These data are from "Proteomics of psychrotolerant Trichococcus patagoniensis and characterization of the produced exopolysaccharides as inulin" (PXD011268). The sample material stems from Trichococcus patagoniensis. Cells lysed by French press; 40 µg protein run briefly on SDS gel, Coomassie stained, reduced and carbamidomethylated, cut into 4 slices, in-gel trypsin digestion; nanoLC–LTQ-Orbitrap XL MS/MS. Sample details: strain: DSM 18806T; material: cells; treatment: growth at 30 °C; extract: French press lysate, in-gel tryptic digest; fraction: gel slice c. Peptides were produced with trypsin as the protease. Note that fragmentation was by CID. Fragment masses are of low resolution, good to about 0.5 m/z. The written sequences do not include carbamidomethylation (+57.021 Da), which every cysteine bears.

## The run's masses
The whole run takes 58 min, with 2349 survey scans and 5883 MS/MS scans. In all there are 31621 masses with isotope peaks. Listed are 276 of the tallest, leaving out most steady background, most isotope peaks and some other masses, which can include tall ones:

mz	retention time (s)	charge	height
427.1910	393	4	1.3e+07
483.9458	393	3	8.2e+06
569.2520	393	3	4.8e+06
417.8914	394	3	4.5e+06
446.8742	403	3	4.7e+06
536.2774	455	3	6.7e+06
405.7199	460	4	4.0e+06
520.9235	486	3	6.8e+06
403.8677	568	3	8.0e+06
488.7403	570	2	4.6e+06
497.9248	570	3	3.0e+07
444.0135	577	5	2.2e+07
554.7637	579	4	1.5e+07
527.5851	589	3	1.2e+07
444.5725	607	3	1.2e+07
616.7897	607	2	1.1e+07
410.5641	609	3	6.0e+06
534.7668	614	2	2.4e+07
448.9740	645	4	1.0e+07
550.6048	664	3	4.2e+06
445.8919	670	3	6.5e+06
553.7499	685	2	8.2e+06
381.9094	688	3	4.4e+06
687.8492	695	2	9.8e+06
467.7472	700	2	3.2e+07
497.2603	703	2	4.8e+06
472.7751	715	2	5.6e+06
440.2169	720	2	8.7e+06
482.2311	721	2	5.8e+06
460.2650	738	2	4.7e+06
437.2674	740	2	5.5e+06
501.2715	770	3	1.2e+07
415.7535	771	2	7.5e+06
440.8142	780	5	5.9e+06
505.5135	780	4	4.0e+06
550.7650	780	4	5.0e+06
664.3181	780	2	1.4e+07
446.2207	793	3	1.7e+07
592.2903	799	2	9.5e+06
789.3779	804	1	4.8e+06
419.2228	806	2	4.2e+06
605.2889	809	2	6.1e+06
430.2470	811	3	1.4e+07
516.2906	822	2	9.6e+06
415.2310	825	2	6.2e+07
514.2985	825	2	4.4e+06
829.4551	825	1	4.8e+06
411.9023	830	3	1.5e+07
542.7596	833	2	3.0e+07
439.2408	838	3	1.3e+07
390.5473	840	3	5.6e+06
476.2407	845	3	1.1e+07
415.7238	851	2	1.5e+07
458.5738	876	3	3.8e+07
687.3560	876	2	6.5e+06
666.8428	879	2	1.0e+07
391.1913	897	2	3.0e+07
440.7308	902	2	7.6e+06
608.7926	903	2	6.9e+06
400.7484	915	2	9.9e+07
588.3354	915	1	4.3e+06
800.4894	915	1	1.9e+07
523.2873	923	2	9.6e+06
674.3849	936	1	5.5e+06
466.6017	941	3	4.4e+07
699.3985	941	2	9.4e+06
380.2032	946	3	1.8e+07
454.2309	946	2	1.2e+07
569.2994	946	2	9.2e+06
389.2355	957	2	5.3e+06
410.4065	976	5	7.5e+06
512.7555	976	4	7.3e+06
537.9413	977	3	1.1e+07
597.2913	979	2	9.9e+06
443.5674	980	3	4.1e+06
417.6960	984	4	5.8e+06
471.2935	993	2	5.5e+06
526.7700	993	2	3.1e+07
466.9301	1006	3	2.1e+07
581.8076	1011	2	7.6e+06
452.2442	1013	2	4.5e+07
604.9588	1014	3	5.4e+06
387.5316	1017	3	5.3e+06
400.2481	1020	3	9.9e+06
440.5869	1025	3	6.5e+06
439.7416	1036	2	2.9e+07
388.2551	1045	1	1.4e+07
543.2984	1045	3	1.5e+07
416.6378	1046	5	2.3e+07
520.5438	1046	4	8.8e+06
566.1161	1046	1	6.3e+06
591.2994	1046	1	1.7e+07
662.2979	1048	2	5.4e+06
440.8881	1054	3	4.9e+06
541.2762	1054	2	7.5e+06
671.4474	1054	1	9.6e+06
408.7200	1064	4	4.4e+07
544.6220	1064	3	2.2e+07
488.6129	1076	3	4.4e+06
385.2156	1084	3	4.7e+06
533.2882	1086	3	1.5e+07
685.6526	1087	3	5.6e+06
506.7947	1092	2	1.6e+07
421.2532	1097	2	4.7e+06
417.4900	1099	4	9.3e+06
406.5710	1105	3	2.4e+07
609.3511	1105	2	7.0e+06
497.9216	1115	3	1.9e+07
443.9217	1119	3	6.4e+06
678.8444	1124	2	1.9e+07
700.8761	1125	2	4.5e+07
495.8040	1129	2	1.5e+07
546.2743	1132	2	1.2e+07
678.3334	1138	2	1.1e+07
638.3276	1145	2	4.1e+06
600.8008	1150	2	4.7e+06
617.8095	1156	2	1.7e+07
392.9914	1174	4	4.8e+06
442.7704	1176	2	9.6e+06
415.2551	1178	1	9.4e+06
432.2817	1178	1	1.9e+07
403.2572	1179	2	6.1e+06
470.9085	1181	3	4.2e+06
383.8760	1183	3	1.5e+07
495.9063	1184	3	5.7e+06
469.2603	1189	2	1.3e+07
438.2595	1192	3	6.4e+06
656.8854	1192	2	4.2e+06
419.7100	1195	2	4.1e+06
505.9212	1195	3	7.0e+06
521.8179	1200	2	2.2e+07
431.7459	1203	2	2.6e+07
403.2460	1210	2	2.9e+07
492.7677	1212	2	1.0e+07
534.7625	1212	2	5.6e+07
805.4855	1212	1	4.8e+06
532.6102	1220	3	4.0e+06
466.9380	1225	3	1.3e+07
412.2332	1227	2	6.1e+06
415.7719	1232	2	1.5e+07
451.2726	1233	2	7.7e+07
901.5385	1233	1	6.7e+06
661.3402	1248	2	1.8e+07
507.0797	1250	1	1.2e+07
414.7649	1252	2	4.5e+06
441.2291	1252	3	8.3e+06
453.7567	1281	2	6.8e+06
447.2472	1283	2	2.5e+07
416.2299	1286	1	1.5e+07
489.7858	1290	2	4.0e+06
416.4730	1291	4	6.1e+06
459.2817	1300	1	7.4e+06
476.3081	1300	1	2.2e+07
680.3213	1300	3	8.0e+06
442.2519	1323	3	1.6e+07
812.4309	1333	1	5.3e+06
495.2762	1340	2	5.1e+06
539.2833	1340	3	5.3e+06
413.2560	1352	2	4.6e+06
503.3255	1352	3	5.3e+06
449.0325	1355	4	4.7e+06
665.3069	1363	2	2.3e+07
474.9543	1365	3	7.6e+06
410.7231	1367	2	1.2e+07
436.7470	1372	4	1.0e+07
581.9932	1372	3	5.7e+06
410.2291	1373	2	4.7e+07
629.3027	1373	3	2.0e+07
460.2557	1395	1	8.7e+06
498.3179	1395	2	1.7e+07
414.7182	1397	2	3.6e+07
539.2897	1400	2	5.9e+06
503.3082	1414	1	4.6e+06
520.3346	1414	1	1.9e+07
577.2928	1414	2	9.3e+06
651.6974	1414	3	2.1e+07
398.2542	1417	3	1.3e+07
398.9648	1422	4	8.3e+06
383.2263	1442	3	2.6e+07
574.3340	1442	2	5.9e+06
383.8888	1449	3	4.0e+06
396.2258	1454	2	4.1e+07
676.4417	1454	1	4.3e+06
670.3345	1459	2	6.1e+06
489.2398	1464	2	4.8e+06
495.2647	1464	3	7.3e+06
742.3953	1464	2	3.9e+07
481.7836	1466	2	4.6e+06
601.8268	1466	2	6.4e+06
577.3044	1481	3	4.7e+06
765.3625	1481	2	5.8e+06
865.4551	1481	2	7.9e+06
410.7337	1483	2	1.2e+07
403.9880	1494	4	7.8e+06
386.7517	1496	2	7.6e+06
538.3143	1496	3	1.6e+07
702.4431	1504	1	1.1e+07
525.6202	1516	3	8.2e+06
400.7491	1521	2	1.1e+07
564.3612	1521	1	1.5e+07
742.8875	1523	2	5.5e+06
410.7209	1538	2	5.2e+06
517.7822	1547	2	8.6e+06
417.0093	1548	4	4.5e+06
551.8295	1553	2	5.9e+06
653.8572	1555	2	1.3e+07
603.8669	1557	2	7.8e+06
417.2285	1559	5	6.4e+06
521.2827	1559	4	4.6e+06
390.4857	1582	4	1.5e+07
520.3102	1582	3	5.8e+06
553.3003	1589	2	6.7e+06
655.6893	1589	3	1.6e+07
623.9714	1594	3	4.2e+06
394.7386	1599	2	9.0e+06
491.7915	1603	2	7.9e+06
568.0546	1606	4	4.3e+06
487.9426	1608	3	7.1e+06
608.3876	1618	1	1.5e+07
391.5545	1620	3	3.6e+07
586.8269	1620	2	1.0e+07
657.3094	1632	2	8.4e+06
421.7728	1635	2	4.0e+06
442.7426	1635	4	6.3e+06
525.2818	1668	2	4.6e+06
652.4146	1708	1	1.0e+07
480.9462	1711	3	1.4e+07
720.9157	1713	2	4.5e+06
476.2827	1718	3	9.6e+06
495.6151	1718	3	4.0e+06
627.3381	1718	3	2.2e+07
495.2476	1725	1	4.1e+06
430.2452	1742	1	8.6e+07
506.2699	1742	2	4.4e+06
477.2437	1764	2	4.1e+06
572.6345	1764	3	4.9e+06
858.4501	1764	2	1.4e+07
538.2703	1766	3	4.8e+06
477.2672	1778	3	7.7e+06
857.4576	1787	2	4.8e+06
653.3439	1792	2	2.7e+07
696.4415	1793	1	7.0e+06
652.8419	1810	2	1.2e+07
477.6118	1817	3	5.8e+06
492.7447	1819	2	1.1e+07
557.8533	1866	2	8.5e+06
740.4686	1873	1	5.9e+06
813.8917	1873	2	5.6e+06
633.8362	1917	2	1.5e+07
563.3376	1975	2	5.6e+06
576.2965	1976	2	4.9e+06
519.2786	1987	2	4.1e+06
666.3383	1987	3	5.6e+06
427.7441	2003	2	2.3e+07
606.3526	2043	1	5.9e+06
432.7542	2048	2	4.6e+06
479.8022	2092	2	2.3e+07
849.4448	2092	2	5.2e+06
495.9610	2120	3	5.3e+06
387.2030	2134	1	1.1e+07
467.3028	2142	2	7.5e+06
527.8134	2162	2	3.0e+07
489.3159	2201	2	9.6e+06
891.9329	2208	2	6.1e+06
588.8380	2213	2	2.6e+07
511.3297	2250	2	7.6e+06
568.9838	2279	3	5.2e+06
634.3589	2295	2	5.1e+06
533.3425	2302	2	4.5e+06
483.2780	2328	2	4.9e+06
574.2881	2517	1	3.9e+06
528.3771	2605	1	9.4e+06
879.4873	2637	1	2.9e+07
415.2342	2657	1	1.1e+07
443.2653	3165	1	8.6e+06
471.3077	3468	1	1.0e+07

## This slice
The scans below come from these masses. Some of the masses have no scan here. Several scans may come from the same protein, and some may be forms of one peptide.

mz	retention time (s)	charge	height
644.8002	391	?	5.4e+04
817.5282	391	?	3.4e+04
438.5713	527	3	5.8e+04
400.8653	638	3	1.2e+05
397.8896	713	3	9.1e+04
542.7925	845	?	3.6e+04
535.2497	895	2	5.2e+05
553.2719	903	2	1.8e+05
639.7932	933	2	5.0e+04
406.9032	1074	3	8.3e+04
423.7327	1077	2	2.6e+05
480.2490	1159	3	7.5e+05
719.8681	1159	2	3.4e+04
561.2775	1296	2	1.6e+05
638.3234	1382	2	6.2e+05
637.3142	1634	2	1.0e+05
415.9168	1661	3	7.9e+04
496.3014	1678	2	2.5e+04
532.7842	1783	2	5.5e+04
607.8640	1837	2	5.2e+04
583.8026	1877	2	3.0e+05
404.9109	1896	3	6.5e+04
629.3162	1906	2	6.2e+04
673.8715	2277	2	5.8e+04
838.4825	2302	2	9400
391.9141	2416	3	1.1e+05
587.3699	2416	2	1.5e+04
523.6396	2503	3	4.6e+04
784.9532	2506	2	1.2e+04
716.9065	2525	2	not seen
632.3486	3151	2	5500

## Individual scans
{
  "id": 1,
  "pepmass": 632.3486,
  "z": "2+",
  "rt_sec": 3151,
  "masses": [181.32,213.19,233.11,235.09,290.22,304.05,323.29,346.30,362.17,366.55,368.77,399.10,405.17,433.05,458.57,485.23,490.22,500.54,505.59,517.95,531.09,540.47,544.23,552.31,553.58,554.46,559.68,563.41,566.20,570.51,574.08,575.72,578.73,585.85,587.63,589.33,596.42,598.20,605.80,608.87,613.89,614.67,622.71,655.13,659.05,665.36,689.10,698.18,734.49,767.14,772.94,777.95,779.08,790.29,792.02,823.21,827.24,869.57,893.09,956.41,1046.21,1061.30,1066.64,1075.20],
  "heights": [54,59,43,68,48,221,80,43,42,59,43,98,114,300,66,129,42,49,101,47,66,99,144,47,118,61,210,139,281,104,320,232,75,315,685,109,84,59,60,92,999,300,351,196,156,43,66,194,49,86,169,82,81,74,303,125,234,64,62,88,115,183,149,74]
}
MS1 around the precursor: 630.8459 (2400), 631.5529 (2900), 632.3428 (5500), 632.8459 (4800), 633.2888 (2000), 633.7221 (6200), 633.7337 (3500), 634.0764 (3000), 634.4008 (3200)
First choice: KIEDLVESFLA
Chance of being right: 0.98
Runners-up: none
Protein: tRNA dimethylallyltransferase (miaA, A0A2T5IKG0)
Explained peaks: 587.63 b10++; 566.20 y5; 827.24 b7; 698.18 b6; 1061.30 b9; 893.09 y8; 665.36 y6

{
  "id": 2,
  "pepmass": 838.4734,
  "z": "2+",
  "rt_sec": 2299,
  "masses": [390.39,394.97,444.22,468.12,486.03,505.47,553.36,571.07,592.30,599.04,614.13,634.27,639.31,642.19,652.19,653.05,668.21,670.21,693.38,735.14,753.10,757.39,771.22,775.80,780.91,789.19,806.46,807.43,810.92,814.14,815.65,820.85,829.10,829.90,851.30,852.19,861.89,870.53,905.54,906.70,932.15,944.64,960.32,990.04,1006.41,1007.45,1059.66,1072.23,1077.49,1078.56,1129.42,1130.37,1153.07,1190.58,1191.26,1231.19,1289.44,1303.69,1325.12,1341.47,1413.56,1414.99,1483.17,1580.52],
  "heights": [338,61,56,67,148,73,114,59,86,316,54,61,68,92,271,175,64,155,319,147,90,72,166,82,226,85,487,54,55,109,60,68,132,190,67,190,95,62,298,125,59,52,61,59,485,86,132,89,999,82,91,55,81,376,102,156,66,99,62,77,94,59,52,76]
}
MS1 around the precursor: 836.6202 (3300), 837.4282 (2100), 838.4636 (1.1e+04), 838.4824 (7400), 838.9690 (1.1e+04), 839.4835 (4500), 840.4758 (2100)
First choice: SGEVLLATVLTSDKSR
Chance of being right: 0.99
Runners-up: none
Protein: Uncharacterized protein (C8U37_12048, A0A2T5IDB9)
Explained peaks: 1077.49 y10; 806.46 y7; 1006.41 y9; 1190.58 y11; 390.39 y3; 693.38 y6; 599.04 b6; 905.54 y8; 652.19 b7-H2O; 771.22 b8; 670.21 b7; 486.03 b5; 906.70 y8 isotope; 1303.69 y12; 642.19 a7; 1007.45 y9 isotope; 592.30 y5; 789.19 y7-NH3; 1078.56 y10 isotope; 757.39 y14-H2O++; 468.12 b5-H2O; 870.53 b9; 444.22 y8-H2O++; 807.43 y7 isotope

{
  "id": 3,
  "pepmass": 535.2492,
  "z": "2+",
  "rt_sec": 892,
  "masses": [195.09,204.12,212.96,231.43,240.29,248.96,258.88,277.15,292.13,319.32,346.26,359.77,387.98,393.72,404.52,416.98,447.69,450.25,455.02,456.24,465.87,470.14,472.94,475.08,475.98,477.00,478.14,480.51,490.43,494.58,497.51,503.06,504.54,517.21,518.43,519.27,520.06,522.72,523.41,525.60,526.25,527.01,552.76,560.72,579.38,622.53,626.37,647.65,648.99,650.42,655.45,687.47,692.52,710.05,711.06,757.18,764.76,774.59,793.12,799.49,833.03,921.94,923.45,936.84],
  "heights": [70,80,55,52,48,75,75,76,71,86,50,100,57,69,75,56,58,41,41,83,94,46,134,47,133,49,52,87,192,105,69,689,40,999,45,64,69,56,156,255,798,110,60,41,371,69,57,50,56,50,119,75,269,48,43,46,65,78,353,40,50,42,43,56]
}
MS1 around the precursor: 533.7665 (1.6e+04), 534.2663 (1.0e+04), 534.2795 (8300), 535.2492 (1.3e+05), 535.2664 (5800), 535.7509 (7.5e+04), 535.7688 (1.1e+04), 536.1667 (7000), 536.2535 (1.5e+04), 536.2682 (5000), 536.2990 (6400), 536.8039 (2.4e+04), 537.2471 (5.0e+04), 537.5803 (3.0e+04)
First choice: M(+15.99)ETIIM(+15.99)DGK
Chance of being right: 0.99
Runners-up: none
Protein: Bifunctional protein FolD (folD, A0A2T5IKH1)
Explained peaks: 526.25 prec-H2O++; 579.38 y5; 793.12 y7; 692.52 y6; 319.32 y3; 204.12 y2; 277.15 b2; 923.45 b8

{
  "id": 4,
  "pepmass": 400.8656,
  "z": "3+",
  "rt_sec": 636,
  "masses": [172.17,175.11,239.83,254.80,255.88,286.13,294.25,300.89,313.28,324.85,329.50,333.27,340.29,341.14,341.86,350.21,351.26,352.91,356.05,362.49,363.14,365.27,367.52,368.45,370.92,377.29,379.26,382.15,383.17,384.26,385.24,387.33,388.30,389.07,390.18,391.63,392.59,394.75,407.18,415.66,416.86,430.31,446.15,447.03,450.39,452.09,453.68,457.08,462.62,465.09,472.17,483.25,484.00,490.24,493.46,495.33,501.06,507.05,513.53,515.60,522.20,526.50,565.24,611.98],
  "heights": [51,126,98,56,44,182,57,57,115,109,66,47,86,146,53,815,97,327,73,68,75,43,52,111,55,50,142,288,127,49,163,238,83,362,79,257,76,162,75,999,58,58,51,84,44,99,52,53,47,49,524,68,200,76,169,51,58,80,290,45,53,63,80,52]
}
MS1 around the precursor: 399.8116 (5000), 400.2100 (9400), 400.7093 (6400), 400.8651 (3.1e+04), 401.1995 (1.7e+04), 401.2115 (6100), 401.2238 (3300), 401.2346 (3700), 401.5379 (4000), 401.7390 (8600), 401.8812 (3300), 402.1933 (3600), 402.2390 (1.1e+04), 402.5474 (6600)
First choice: EQIMQAHTSR
Chance of being right: 0.80
Runners-up: something unlisted (prob. 0.20)
Protein: Nitroreductase (C8U37_11274, A0A2T5IIZ5), if the peptide is right
Explained peaks: 415.66 y7++; 350.21 y6++; 472.17 y8++; 286.13 y5++; 175.11 y1; 363.14 y3

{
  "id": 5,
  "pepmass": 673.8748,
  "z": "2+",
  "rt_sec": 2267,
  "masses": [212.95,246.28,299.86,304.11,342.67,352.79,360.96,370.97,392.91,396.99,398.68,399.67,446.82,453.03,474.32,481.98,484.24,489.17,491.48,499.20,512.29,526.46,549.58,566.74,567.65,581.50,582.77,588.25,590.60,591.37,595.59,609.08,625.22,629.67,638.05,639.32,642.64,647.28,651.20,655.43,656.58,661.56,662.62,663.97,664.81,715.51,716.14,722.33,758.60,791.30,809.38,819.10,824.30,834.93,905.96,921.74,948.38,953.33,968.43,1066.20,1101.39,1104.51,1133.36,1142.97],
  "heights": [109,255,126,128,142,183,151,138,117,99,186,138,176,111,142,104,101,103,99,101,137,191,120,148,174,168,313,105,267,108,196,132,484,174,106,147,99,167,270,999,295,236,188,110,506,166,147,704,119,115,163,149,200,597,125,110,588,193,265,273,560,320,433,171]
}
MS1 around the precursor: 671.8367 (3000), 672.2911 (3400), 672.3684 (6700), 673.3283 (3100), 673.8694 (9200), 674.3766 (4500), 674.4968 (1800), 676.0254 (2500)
First choice: LEGVLLTM(+15.99)LDAR
Chance of being right: 0.99
Runners-up: none
Protein: Sporulation initiation inhibitor protein Soj (C8U37_11312, A0A2T5IIF2)
Explained peaks: 722.33 y6; 948.38 y8; 1101.39 b10; 664.81 prec-H2O++; 625.22 b6; 1104.51 y10; 968.43 b9-H2O; 246.28 y2; 360.96 y3; 474.32 y4; 512.29 b5; 299.86 b3; 484.24 a5

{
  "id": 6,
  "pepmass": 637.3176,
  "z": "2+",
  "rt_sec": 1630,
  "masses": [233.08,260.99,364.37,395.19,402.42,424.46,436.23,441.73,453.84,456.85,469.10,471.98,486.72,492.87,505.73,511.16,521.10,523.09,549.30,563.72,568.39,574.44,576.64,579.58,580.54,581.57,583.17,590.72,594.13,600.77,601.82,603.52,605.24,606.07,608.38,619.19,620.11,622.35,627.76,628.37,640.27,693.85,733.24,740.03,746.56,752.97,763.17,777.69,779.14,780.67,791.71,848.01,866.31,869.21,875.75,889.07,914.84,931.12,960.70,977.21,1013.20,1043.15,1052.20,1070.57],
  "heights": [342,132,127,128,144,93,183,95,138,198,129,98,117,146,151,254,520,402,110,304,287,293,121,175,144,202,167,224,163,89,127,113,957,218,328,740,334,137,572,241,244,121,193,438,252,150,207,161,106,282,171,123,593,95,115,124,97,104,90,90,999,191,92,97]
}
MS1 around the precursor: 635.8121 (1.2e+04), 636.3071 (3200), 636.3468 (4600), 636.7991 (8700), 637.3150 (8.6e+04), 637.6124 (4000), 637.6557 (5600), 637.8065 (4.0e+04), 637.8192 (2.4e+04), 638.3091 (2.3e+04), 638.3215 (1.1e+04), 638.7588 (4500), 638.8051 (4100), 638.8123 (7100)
First choice: M(+15.99)IM(+15.99)LIESGYGK
Chance of being right: 0.99
Runners-up: none
Protein: Sodium/proton antiporter (CPA1 family) (C8U37_10616, A0A2T5IM33)
Explained peaks: 1013.20 y9; 866.31 y8; 521.10 b4; 233.08 a2; 563.72 y10++; 511.16 y5; 640.27 y6; 628.37 prec-H2O++; 763.17 b6; 260.99 b2

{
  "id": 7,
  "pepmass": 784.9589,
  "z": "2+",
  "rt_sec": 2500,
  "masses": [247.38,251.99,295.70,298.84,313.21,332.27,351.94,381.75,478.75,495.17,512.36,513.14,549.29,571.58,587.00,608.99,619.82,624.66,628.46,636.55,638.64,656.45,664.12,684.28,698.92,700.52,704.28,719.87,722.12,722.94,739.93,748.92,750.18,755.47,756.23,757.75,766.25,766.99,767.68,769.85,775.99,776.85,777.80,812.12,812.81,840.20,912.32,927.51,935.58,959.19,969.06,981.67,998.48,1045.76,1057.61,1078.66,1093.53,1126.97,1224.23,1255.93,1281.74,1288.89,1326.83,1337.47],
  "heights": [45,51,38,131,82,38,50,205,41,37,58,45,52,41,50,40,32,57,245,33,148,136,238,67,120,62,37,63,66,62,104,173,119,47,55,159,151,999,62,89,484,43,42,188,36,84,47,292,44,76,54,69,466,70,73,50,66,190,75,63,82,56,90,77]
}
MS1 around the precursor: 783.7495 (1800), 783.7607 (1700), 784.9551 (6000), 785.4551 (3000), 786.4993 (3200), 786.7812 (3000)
First choice: ELAKEADILVAAIGR
Chance of being right: 0.98
Runners-up: none
Protein: Bifunctional protein FolD (folD, A0A2T5IKH1)
Explained peaks: 775.99 prec-H2O++; 998.48 y10; 927.51 y9; 628.46 y12++; 664.12 y13++; 1326.83 y13

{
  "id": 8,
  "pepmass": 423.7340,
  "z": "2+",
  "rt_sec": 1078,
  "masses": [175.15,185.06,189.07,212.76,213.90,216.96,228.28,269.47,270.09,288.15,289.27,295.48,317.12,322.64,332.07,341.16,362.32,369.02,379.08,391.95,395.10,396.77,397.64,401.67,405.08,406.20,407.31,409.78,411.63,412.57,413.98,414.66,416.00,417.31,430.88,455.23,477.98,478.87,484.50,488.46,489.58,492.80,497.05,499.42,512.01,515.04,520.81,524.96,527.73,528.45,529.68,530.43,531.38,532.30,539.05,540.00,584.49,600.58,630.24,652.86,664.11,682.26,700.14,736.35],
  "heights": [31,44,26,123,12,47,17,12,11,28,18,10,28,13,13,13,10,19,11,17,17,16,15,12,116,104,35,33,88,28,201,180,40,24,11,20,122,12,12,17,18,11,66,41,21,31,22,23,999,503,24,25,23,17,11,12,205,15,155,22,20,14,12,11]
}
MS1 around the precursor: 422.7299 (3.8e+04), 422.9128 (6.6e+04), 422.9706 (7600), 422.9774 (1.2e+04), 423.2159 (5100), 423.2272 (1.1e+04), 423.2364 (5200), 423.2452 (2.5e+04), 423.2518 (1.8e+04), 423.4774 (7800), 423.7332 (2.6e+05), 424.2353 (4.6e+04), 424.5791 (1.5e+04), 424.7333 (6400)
First choice: DTDVVGIK
Chance of being right: 0.90
Runners-up: none
Protein: Uncharacterized protein (C8U37_12048, A0A2T5IDB9)
Explained peaks: 414.66 prec-H2O++; 630.24 y6; 216.96 b2; 317.12 y3; 189.07 a2; 512.01 b5-H2O

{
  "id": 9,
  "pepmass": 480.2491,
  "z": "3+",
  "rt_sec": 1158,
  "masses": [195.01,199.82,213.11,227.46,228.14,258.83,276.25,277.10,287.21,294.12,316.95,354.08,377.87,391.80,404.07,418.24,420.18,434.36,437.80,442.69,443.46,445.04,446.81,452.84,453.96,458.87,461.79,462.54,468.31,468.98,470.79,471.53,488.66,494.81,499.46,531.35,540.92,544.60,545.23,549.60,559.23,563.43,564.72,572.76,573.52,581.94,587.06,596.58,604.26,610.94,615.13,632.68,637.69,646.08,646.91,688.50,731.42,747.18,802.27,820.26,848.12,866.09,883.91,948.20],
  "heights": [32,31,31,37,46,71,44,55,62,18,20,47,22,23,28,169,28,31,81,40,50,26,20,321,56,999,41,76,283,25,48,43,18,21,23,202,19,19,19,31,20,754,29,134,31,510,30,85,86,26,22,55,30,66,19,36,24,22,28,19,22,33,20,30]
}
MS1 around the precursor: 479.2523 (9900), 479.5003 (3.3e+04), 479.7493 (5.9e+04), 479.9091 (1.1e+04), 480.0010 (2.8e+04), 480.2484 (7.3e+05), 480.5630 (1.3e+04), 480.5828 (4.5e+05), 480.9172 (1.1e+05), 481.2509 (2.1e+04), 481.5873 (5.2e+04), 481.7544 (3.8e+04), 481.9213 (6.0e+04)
First choice: M(+15.99)ETIIM(+15.99)DGKGLAK
Chance of being right: 0.99
Runners-up: none
Protein: Bifunctional protein FolD (folD, A0A2T5IKH1)
Explained peaks: 581.94 y11++; 531.35 y10++; 418.24 y8++; 572.76 y11-H2O++; 604.26 b5; 287.21 y6++; 277.10 b2; 688.50 y7

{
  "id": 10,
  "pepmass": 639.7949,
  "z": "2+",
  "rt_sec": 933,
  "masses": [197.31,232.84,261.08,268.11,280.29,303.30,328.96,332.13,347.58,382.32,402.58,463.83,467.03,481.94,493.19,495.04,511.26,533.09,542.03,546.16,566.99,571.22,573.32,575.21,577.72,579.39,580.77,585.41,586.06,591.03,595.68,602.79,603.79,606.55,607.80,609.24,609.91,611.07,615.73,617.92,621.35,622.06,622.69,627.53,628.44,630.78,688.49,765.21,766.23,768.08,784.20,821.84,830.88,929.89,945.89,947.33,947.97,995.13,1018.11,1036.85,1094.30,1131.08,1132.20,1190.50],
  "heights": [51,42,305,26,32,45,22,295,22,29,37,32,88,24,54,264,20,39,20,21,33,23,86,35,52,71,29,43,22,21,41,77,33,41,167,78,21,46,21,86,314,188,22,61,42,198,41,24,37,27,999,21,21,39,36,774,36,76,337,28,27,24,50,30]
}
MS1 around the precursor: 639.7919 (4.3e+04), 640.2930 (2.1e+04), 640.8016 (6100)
First choice: M(+15.99)LAYPNSTTHQ
Chance of being right: 0.99
Runners-up: none
Protein: Adenylate cyclase (C8U37_10177, A0A2T5IQZ0)
Explained peaks: 784.20 y7; 947.33 y8; 1018.11 y9; 261.08 b2; 332.13 b3; 495.04 b4; 630.78 prec-H2O++; 467.03 a4; 573.32 y5; 232.84 a2; 766.23 y7-H2O

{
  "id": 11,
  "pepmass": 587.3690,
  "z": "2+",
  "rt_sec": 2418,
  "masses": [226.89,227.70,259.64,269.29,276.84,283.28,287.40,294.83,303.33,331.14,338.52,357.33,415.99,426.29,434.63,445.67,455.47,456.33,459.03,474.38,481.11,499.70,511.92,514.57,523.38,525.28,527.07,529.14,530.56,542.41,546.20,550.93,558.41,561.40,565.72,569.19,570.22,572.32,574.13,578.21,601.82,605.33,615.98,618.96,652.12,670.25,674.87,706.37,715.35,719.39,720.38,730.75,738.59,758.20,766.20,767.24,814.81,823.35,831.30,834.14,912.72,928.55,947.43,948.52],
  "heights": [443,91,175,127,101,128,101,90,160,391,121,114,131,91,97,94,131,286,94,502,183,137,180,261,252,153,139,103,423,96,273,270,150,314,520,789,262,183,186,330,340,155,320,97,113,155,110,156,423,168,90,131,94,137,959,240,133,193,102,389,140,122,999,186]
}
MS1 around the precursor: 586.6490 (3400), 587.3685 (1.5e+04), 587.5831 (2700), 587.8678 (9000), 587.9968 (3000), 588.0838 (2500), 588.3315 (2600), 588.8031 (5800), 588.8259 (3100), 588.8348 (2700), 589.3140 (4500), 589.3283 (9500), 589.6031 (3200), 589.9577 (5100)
First choice: LLLDFIKPSK
Chance of being right: 0.99
Runners-up: none
Protein: ABC-2 type transport system ATP-binding protein (C8U37_111100, A0A2T5IJL6)
Explained peaks: 947.43 y8; 474.38 y8++; 715.35 b6; 331.14 y3; 578.21 prec-H2O++; 948.52 y8 isotope; 572.32 y5; 719.39 y6; 720.38 y6 isotope

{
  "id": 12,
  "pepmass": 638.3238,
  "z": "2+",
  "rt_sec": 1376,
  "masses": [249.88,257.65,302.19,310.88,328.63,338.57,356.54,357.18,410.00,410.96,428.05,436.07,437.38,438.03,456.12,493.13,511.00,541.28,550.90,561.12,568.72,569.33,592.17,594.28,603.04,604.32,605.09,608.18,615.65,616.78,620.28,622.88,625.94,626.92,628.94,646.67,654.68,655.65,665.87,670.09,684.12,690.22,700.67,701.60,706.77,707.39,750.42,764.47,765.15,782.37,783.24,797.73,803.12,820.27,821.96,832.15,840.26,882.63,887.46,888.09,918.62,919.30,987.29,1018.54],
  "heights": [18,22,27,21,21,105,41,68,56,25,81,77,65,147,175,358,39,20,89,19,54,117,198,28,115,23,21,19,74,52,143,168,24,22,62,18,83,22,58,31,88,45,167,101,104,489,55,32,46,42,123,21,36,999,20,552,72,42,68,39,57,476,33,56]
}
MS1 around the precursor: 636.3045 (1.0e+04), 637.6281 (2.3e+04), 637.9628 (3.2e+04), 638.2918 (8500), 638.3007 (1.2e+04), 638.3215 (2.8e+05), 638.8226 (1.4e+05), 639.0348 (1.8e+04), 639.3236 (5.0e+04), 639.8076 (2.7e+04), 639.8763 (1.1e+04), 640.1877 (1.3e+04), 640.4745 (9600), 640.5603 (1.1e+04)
First choice: EGAVVIDVGM(+15.99)NR
Chance of being right: 0.99
Runners-up: none
Protein: Bifunctional protein FolD (folD, A0A2T5IKH1)
Explained peaks: 820.27 y7; 707.39 y6; 919.30 y8; 493.13 y4; 592.17 y5; 456.12 b5; 438.03 b5-H2O; 783.24 b8; 569.33 b6; 684.12 b7; 428.05 a5; 436.07 y3; 840.26 b9; 357.18 b4; 1018.54 y9; 690.22 y6-NH3; 987.29 b10

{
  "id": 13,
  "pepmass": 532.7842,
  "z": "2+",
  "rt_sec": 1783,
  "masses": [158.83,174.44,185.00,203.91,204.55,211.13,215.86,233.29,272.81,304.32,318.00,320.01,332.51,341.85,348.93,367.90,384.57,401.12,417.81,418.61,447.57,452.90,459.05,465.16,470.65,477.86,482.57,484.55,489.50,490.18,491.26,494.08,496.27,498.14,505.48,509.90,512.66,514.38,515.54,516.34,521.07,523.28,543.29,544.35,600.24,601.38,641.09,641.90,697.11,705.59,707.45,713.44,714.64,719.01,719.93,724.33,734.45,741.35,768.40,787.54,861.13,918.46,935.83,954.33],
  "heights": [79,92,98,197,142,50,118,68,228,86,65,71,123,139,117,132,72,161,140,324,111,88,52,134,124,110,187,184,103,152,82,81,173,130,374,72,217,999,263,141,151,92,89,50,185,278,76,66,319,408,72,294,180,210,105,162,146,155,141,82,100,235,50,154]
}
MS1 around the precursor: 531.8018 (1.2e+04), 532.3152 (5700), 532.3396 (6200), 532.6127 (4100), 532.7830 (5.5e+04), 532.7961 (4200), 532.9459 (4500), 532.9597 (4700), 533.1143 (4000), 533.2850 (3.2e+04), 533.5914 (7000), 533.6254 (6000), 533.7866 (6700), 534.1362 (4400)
First choice: FGFIGPNGAGK
Chance of being right: 0.85
Runners-up: something unlisted (prob. 0.15)
Protein: ABC-2 type transport system ATP-binding protein (C8U37_111100, A0A2T5IJL6)
Explained peaks: 713.44 y8; 601.38 b6-H2O; 918.46 b10; 600.24 y7; 465.16 b4; 543.29 y6

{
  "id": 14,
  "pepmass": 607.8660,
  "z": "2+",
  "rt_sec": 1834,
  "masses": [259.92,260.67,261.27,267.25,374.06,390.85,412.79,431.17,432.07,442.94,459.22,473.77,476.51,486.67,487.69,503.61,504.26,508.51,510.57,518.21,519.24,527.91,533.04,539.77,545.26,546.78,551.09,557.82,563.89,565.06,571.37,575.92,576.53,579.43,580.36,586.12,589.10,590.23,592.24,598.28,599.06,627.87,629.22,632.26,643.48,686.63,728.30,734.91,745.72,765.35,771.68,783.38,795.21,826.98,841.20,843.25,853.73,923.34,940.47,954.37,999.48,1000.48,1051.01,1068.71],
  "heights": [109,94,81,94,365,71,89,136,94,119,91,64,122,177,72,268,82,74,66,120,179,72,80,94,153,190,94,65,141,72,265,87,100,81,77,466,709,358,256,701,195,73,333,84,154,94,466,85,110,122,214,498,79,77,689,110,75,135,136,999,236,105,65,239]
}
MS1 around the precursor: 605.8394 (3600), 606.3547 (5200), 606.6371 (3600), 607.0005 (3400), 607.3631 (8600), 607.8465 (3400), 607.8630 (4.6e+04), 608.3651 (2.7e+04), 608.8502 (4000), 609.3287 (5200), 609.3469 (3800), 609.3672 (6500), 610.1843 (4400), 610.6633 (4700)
First choice: IM(+15.99)IIVGPTAVGK
Chance of being right: 0.99
Runners-up: none
Protein: tRNA dimethylallyltransferase (miaA, A0A2T5IKG0)
Explained peaks: 954.37 y10; 841.20 y9 or b8; 728.30 y8; 586.12 b5; 374.06 y4 or b3; 629.22 y7; 459.22 a4

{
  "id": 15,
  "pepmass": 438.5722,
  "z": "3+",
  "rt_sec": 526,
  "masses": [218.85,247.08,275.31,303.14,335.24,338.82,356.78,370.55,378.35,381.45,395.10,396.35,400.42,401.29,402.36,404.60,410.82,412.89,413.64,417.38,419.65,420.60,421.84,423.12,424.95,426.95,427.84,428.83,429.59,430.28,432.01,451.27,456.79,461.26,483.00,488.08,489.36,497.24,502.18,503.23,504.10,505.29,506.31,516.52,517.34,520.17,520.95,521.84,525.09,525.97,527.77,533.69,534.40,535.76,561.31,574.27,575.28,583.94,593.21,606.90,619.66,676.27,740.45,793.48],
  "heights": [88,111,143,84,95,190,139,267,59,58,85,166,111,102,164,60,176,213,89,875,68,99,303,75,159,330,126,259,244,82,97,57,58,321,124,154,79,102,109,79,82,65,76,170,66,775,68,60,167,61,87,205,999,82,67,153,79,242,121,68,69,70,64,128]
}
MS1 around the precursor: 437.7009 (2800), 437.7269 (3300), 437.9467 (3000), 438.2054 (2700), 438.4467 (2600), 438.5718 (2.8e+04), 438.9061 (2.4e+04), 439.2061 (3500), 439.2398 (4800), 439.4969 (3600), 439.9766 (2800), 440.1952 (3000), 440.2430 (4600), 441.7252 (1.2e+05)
First choice: FVKM(+15.99)M(+15.99)AIADKK
Chance of being right: 0.99
Runners-up: none
Protein: Uncharacterized protein (C8U37_12048, A0A2T5IDB9)
Explained peaks: 534.40 y9++; 520.17 b9++; 426.95 b7++; 461.26 y4; 583.94 y10++; 574.27 y5; 275.31 y2; 247.08 b2; 335.24 b5++; 740.45 b6

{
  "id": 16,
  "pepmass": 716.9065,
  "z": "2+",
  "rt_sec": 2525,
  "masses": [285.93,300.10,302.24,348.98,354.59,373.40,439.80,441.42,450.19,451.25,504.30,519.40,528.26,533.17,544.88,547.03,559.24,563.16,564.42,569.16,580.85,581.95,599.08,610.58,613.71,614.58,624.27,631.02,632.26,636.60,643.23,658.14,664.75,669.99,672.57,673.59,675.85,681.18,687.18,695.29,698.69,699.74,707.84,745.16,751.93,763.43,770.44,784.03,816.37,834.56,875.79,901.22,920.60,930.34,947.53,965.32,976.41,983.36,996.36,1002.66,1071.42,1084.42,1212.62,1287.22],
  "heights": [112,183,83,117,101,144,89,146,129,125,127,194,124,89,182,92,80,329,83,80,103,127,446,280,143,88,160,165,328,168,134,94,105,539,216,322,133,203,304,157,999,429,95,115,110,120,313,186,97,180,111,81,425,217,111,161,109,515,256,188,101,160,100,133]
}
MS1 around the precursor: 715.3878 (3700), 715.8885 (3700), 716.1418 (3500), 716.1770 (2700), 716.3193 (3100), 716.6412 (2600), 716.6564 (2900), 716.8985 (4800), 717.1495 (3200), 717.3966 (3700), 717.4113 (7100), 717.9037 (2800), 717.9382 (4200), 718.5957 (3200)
Relative to scan 2, this peptide measures about 243.13 Da lighter. The peaks in common include that scan's b6 and b7. Shifted by that mass: that scan's y5 to 348.98 (y3 here), y6 to 450.19 (y4 here), y7 to 563.16 (y5 here), y9 to 763.43 (y7 here), y11 to 947.53 (y9 here).
First choice: SGEVLLATVLTSDK
Chance of being right: 0.90
Runners-up: none
Protein: Uncharacterized protein (C8U37_12048, A0A2T5IDB9)
Explained peaks: 669.99 b7; 983.36 b10; 599.08 b6; 563.16 y5; 673.59 y13++; 930.34 y9-NH3; 965.32 b10-H2O; 1084.42 b11; 450.19 y4; 763.43 y7; 348.98 y3; 947.53 y9; 707.84 prec-H2O++

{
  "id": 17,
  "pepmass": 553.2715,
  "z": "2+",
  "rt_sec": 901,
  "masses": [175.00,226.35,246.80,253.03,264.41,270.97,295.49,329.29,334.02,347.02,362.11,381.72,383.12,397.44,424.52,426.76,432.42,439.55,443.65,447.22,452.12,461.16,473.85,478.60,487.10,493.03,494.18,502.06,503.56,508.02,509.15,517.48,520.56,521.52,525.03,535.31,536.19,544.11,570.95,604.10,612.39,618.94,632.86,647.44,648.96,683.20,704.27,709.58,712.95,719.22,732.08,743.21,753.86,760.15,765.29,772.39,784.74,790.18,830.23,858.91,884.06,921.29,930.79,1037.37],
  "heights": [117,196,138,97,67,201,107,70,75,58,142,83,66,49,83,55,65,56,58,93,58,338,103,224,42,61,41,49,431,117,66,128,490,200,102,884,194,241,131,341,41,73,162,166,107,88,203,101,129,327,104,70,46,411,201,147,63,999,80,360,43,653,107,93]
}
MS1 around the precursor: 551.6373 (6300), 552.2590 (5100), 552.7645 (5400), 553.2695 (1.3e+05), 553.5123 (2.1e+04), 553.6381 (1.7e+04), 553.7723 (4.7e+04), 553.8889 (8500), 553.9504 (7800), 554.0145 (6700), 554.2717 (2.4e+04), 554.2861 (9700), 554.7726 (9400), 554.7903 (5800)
First choice: IAMADSDVQR
Chance of being right: 0.99
Runners-up: none
Protein: Imidazoleglycerol-phosphate dehydratase (hisB, A0A2T5ID97)
Explained peaks: 790.18 y7; 921.29 y8; 604.10 y5; 461.16 y8++; 719.22 y6; 544.11 prec-H2O++; 704.27 b7; 175.00 y1; 452.12 y8-H2O++; 502.06 b5

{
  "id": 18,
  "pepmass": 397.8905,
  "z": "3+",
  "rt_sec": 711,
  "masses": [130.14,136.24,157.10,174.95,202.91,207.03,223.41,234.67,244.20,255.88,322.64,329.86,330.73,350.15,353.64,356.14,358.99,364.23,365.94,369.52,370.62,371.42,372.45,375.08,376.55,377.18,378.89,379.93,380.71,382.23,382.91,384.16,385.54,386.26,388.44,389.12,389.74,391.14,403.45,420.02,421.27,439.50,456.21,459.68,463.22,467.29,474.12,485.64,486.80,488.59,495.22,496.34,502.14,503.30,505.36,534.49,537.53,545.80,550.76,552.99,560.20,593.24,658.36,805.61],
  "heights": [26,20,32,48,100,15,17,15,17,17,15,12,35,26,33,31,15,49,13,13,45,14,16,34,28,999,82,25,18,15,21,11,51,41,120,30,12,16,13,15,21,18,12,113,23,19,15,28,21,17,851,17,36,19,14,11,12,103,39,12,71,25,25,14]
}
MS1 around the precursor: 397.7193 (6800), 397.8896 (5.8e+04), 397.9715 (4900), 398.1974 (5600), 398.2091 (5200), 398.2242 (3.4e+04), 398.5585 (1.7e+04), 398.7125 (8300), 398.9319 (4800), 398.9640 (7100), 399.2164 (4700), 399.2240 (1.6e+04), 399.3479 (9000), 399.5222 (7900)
First choice: TTAIM(+15.99)GVGAAKR
Chance of being right: 0.99
Runners-up: none
Protein: PiT family inorganic phosphate transporter (C8U37_105114, A0A2T5IN17)
Explained peaks: 495.22 y10++; 459.68 y9++; 545.80 y11++; 202.91 b2; 502.14 y5; 356.14 y3-H2O; 658.36 y7

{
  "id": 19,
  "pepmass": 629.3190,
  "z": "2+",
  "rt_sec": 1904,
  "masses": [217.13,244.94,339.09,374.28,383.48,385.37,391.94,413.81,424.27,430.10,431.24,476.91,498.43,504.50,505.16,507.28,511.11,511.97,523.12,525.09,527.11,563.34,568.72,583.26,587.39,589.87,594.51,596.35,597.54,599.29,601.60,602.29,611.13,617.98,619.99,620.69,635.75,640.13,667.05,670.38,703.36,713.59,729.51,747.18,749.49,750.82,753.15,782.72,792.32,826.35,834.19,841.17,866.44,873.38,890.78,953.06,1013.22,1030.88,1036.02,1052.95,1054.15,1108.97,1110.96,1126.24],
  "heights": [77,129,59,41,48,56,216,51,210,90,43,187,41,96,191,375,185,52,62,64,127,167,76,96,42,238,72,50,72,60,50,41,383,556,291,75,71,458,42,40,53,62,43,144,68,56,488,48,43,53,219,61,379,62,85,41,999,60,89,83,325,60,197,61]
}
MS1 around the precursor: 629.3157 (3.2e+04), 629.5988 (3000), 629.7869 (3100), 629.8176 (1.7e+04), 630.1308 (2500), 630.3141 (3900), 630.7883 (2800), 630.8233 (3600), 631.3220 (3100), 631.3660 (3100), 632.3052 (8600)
Relative to scan 6, the neutral mass is about 16.00 Da lighter. Shared peaks include that scan's y5, y6, y8 and y9. Moved by the same mass: scan 6's b2 to 244.94, b4 to 505.16, b6 to 747.18.
First choice: MIM(+15.99)LIESGYGK
Chance of being right: 0.99
Runners-up: none
Protein: Sodium/proton antiporter (CPA1 family) (C8U37_10616, A0A2T5IM33)
Explained peaks: 1013.22 y9; 753.15 y7; 640.13 y6; 866.44 y8; 507.28 y9++; 619.99 prec-H2O++; 834.19 b7; 391.94 b3; 505.16 b4; 511.11 y5; 747.18 b6; 244.94 b2; 873.38 b8-H2O; 511.97 y5 isotope

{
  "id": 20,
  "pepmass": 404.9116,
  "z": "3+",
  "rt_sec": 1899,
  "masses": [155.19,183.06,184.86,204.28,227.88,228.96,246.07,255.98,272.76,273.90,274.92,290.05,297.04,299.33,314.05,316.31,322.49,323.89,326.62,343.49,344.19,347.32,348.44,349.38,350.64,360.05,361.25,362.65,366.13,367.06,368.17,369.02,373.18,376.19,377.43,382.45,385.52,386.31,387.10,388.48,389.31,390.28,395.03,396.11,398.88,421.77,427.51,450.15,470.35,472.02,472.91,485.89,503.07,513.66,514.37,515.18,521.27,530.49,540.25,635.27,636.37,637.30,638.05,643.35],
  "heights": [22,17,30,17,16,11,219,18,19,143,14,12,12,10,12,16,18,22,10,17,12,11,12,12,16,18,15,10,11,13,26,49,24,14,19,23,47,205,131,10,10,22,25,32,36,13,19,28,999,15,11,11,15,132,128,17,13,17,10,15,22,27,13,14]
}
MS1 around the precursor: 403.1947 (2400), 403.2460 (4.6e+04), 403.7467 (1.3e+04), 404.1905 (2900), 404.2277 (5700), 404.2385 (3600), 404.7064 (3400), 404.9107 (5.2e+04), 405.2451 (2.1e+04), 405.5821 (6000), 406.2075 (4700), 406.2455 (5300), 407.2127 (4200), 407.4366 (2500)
First choice: CLPAKLELLR
Chance of being right: 0.90
Runners-up: none
Protein: Pseudouridine synthase (C8U37_109142, A0A2T5IKM2)
Explained peaks: 470.35 y8++; 246.07 a2; 386.31 y6++; 273.90 b2

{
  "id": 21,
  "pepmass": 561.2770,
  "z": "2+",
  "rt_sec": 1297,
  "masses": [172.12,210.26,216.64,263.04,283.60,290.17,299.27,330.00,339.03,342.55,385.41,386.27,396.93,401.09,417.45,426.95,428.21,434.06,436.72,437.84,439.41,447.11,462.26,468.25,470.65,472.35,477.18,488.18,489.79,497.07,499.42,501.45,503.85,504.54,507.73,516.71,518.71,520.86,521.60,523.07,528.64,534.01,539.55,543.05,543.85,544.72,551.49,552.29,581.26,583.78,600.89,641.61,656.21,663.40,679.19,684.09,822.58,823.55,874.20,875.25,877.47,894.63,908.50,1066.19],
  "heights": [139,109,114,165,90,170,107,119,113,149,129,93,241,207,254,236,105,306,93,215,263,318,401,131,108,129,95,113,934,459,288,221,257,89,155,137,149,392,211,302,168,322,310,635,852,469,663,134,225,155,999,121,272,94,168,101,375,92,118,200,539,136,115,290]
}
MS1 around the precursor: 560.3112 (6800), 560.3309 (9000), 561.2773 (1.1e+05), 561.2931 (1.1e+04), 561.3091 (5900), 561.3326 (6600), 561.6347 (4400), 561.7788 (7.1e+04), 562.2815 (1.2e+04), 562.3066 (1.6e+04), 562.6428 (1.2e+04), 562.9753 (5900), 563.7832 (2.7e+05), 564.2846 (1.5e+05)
First choice: IMENISCVR
Chance of being right: 0.90
Runners-up: none
Protein: Methylenetetrahydrofolate reductase (C8U37_12423, A0A2T5IBA6)
Explained peaks: 600.89 b5; 877.47 y7; 520.86 y4; 434.06 y3; 488.18 b4; 504.54 y8++

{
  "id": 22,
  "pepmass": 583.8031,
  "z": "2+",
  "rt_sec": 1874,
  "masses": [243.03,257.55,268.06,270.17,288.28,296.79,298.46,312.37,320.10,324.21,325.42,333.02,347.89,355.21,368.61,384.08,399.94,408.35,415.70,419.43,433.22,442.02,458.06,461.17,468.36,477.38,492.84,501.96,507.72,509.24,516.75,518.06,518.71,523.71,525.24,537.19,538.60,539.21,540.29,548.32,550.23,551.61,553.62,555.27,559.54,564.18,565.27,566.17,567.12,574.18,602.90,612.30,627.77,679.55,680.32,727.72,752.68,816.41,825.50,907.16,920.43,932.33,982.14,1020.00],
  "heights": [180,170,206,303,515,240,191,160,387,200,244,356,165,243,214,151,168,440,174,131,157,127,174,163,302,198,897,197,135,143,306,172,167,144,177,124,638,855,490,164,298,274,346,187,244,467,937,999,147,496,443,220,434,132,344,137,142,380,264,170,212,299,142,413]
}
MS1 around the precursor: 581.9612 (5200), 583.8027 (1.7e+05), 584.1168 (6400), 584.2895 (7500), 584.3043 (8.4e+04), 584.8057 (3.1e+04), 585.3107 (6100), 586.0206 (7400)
First choice: YASELIDDIK
Chance of being right: 0.45
Runners-up: something unlisted (prob. 0.55)
Protein: Methylenetetrahydrofolate reductase (C8U37_12423, A0A2T5IBA6), if the peptide is right
Explained peaks: 564.18 b5; 602.90 y5; 932.33 y8; 243.03 y2-NH3; 907.16 b8

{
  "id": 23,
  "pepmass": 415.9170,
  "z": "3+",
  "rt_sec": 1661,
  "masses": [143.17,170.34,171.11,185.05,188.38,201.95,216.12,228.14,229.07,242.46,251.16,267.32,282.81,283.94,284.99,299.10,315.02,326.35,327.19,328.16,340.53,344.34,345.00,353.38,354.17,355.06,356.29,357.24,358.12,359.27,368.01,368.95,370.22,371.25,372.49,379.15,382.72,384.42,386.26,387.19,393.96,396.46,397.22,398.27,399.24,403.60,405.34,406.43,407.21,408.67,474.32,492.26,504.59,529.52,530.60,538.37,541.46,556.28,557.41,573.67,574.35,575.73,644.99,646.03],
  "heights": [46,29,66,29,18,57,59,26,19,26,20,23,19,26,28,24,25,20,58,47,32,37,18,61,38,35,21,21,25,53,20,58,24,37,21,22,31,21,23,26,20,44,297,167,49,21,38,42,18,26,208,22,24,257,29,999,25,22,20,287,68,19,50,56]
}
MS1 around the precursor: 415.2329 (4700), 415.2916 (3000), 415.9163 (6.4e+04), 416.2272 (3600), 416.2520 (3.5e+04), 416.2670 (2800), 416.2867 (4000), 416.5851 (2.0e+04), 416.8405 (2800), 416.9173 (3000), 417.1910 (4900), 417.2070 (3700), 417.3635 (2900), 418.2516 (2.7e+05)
First choice: VAQIEVVRFGK
Chance of being right: 0.90
Runners-up: none
Protein: Large ribosomal subunit protein bL19 (rplS, A0A2T5IAE0)
Explained peaks: 538.37 y9++; 573.67 y10++; 529.52 y9-H2O++; 474.32 y8++; 171.11 b2; 299.10 b3

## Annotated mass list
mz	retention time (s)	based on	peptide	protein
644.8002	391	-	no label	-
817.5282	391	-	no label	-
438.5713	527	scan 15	FVKM(+15.99)M(+15.99)AIADKK	Uncharacterized protein (A0A2T5IDB9)
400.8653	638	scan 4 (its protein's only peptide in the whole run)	EQIMQAHTSR (uncertain)	Nitroreductase (A0A2T5IIZ5), if the peptide is right (rests on one peptide)
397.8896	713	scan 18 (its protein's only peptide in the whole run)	TTAIM(+15.99)GVGAAKR	PiT family inorganic phosphate transporter (A0A2T5IN17) (rests on one peptide)
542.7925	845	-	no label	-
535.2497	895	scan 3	M(+15.99)ETIIM(+15.99)DGK	folD
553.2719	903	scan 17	IAMADSDVQR	hisB
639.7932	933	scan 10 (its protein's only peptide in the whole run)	M(+15.99)LAYPNSTTHQ	Adenylate cyclase (A0A2T5IQZ0) (rests on one peptide)
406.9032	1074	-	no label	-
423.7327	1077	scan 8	DTDVVGIK	Uncharacterized protein (A0A2T5IDB9)
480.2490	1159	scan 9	M(+15.99)ETIIM(+15.99)DGKGLAK	folD
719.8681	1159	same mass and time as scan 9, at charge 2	M(+15.99)ETIIM(+15.99)DGKGLAK	folD
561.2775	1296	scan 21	IMENISCVR	Methylenetetrahydrofolate reductase (A0A2T5IBA6)
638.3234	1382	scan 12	EGAVVIDVGM(+15.99)NR	folD
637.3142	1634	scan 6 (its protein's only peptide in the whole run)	M(+15.99)IM(+15.99)LIESGYGK	Sodium/proton antiporter (CPA1 family) (A0A2T5IM33) (rests on one peptide)
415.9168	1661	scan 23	VAQIEVVRFGK	rplS
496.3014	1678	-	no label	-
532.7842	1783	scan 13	FGFIGPNGAGK	ABC-2 type transport system ATP-binding protein (A0A2T5IJL6)
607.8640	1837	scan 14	IM(+15.99)IIVGPTAVGK	miaA
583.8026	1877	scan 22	YASELIDDIK (only a guess)	Methylenetetrahydrofolate reductase (A0A2T5IBA6), if the peptide is right
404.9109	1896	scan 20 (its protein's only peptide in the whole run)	CLPAKLELLR	Pseudouridine synthase (A0A2T5IKM2) (rests on one peptide)
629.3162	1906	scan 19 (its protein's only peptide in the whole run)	MIM(+15.99)LIESGYGK	Sodium/proton antiporter (CPA1 family) (A0A2T5IM33) (rests on one peptide)
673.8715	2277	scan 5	LEGVLLTM(+15.99)LDAR	Sporulation initiation inhibitor protein Soj (A0A2T5IIF2)
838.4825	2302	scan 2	SGEVLLATVLTSDKSR	Uncharacterized protein (A0A2T5IDB9)
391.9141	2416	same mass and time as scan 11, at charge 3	LLLDFIKPSK	ABC-2 type transport system ATP-binding protein (A0A2T5IJL6)
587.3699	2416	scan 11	LLLDFIKPSK	ABC-2 type transport system ATP-binding protein (A0A2T5IJL6)
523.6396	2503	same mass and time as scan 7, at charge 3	ELAKEADILVAAIGR	folD
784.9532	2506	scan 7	ELAKEADILVAAIGR	folD
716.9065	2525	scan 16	SGEVLLATVLTSDK	Uncharacterized protein (A0A2T5IDB9)
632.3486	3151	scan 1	KIEDLVESFLA	miaA

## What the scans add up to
- Scans 1 and 14: 2 peptides of tRNA dimethylallyltransferase (miaA, A0A2T5IKG0). These scans cover residues 12-23 and 306-316 of its 316 residues.
- Scans 2, 8, 15 and 16: 4 peptides of Uncharacterized protein (C8U37_12048, A0A2T5IDB9). These scans cover residues 25-32 and 253-279 of its 345 residues.
- Scans 3, 7, 9 and 12: 4 peptides of Bifunctional protein FolD (folD, A0A2T5IKH1). These scans cover residues 1-13, 197-211 and 222-233 of its 279 residues.
- Scans 11 and 13: 2 peptides of ABC-2 type transport system ATP-binding protein (C8U37_111100, A0A2T5IJL6). These scans cover residues 32-42 and 48-57 of its 296 residues.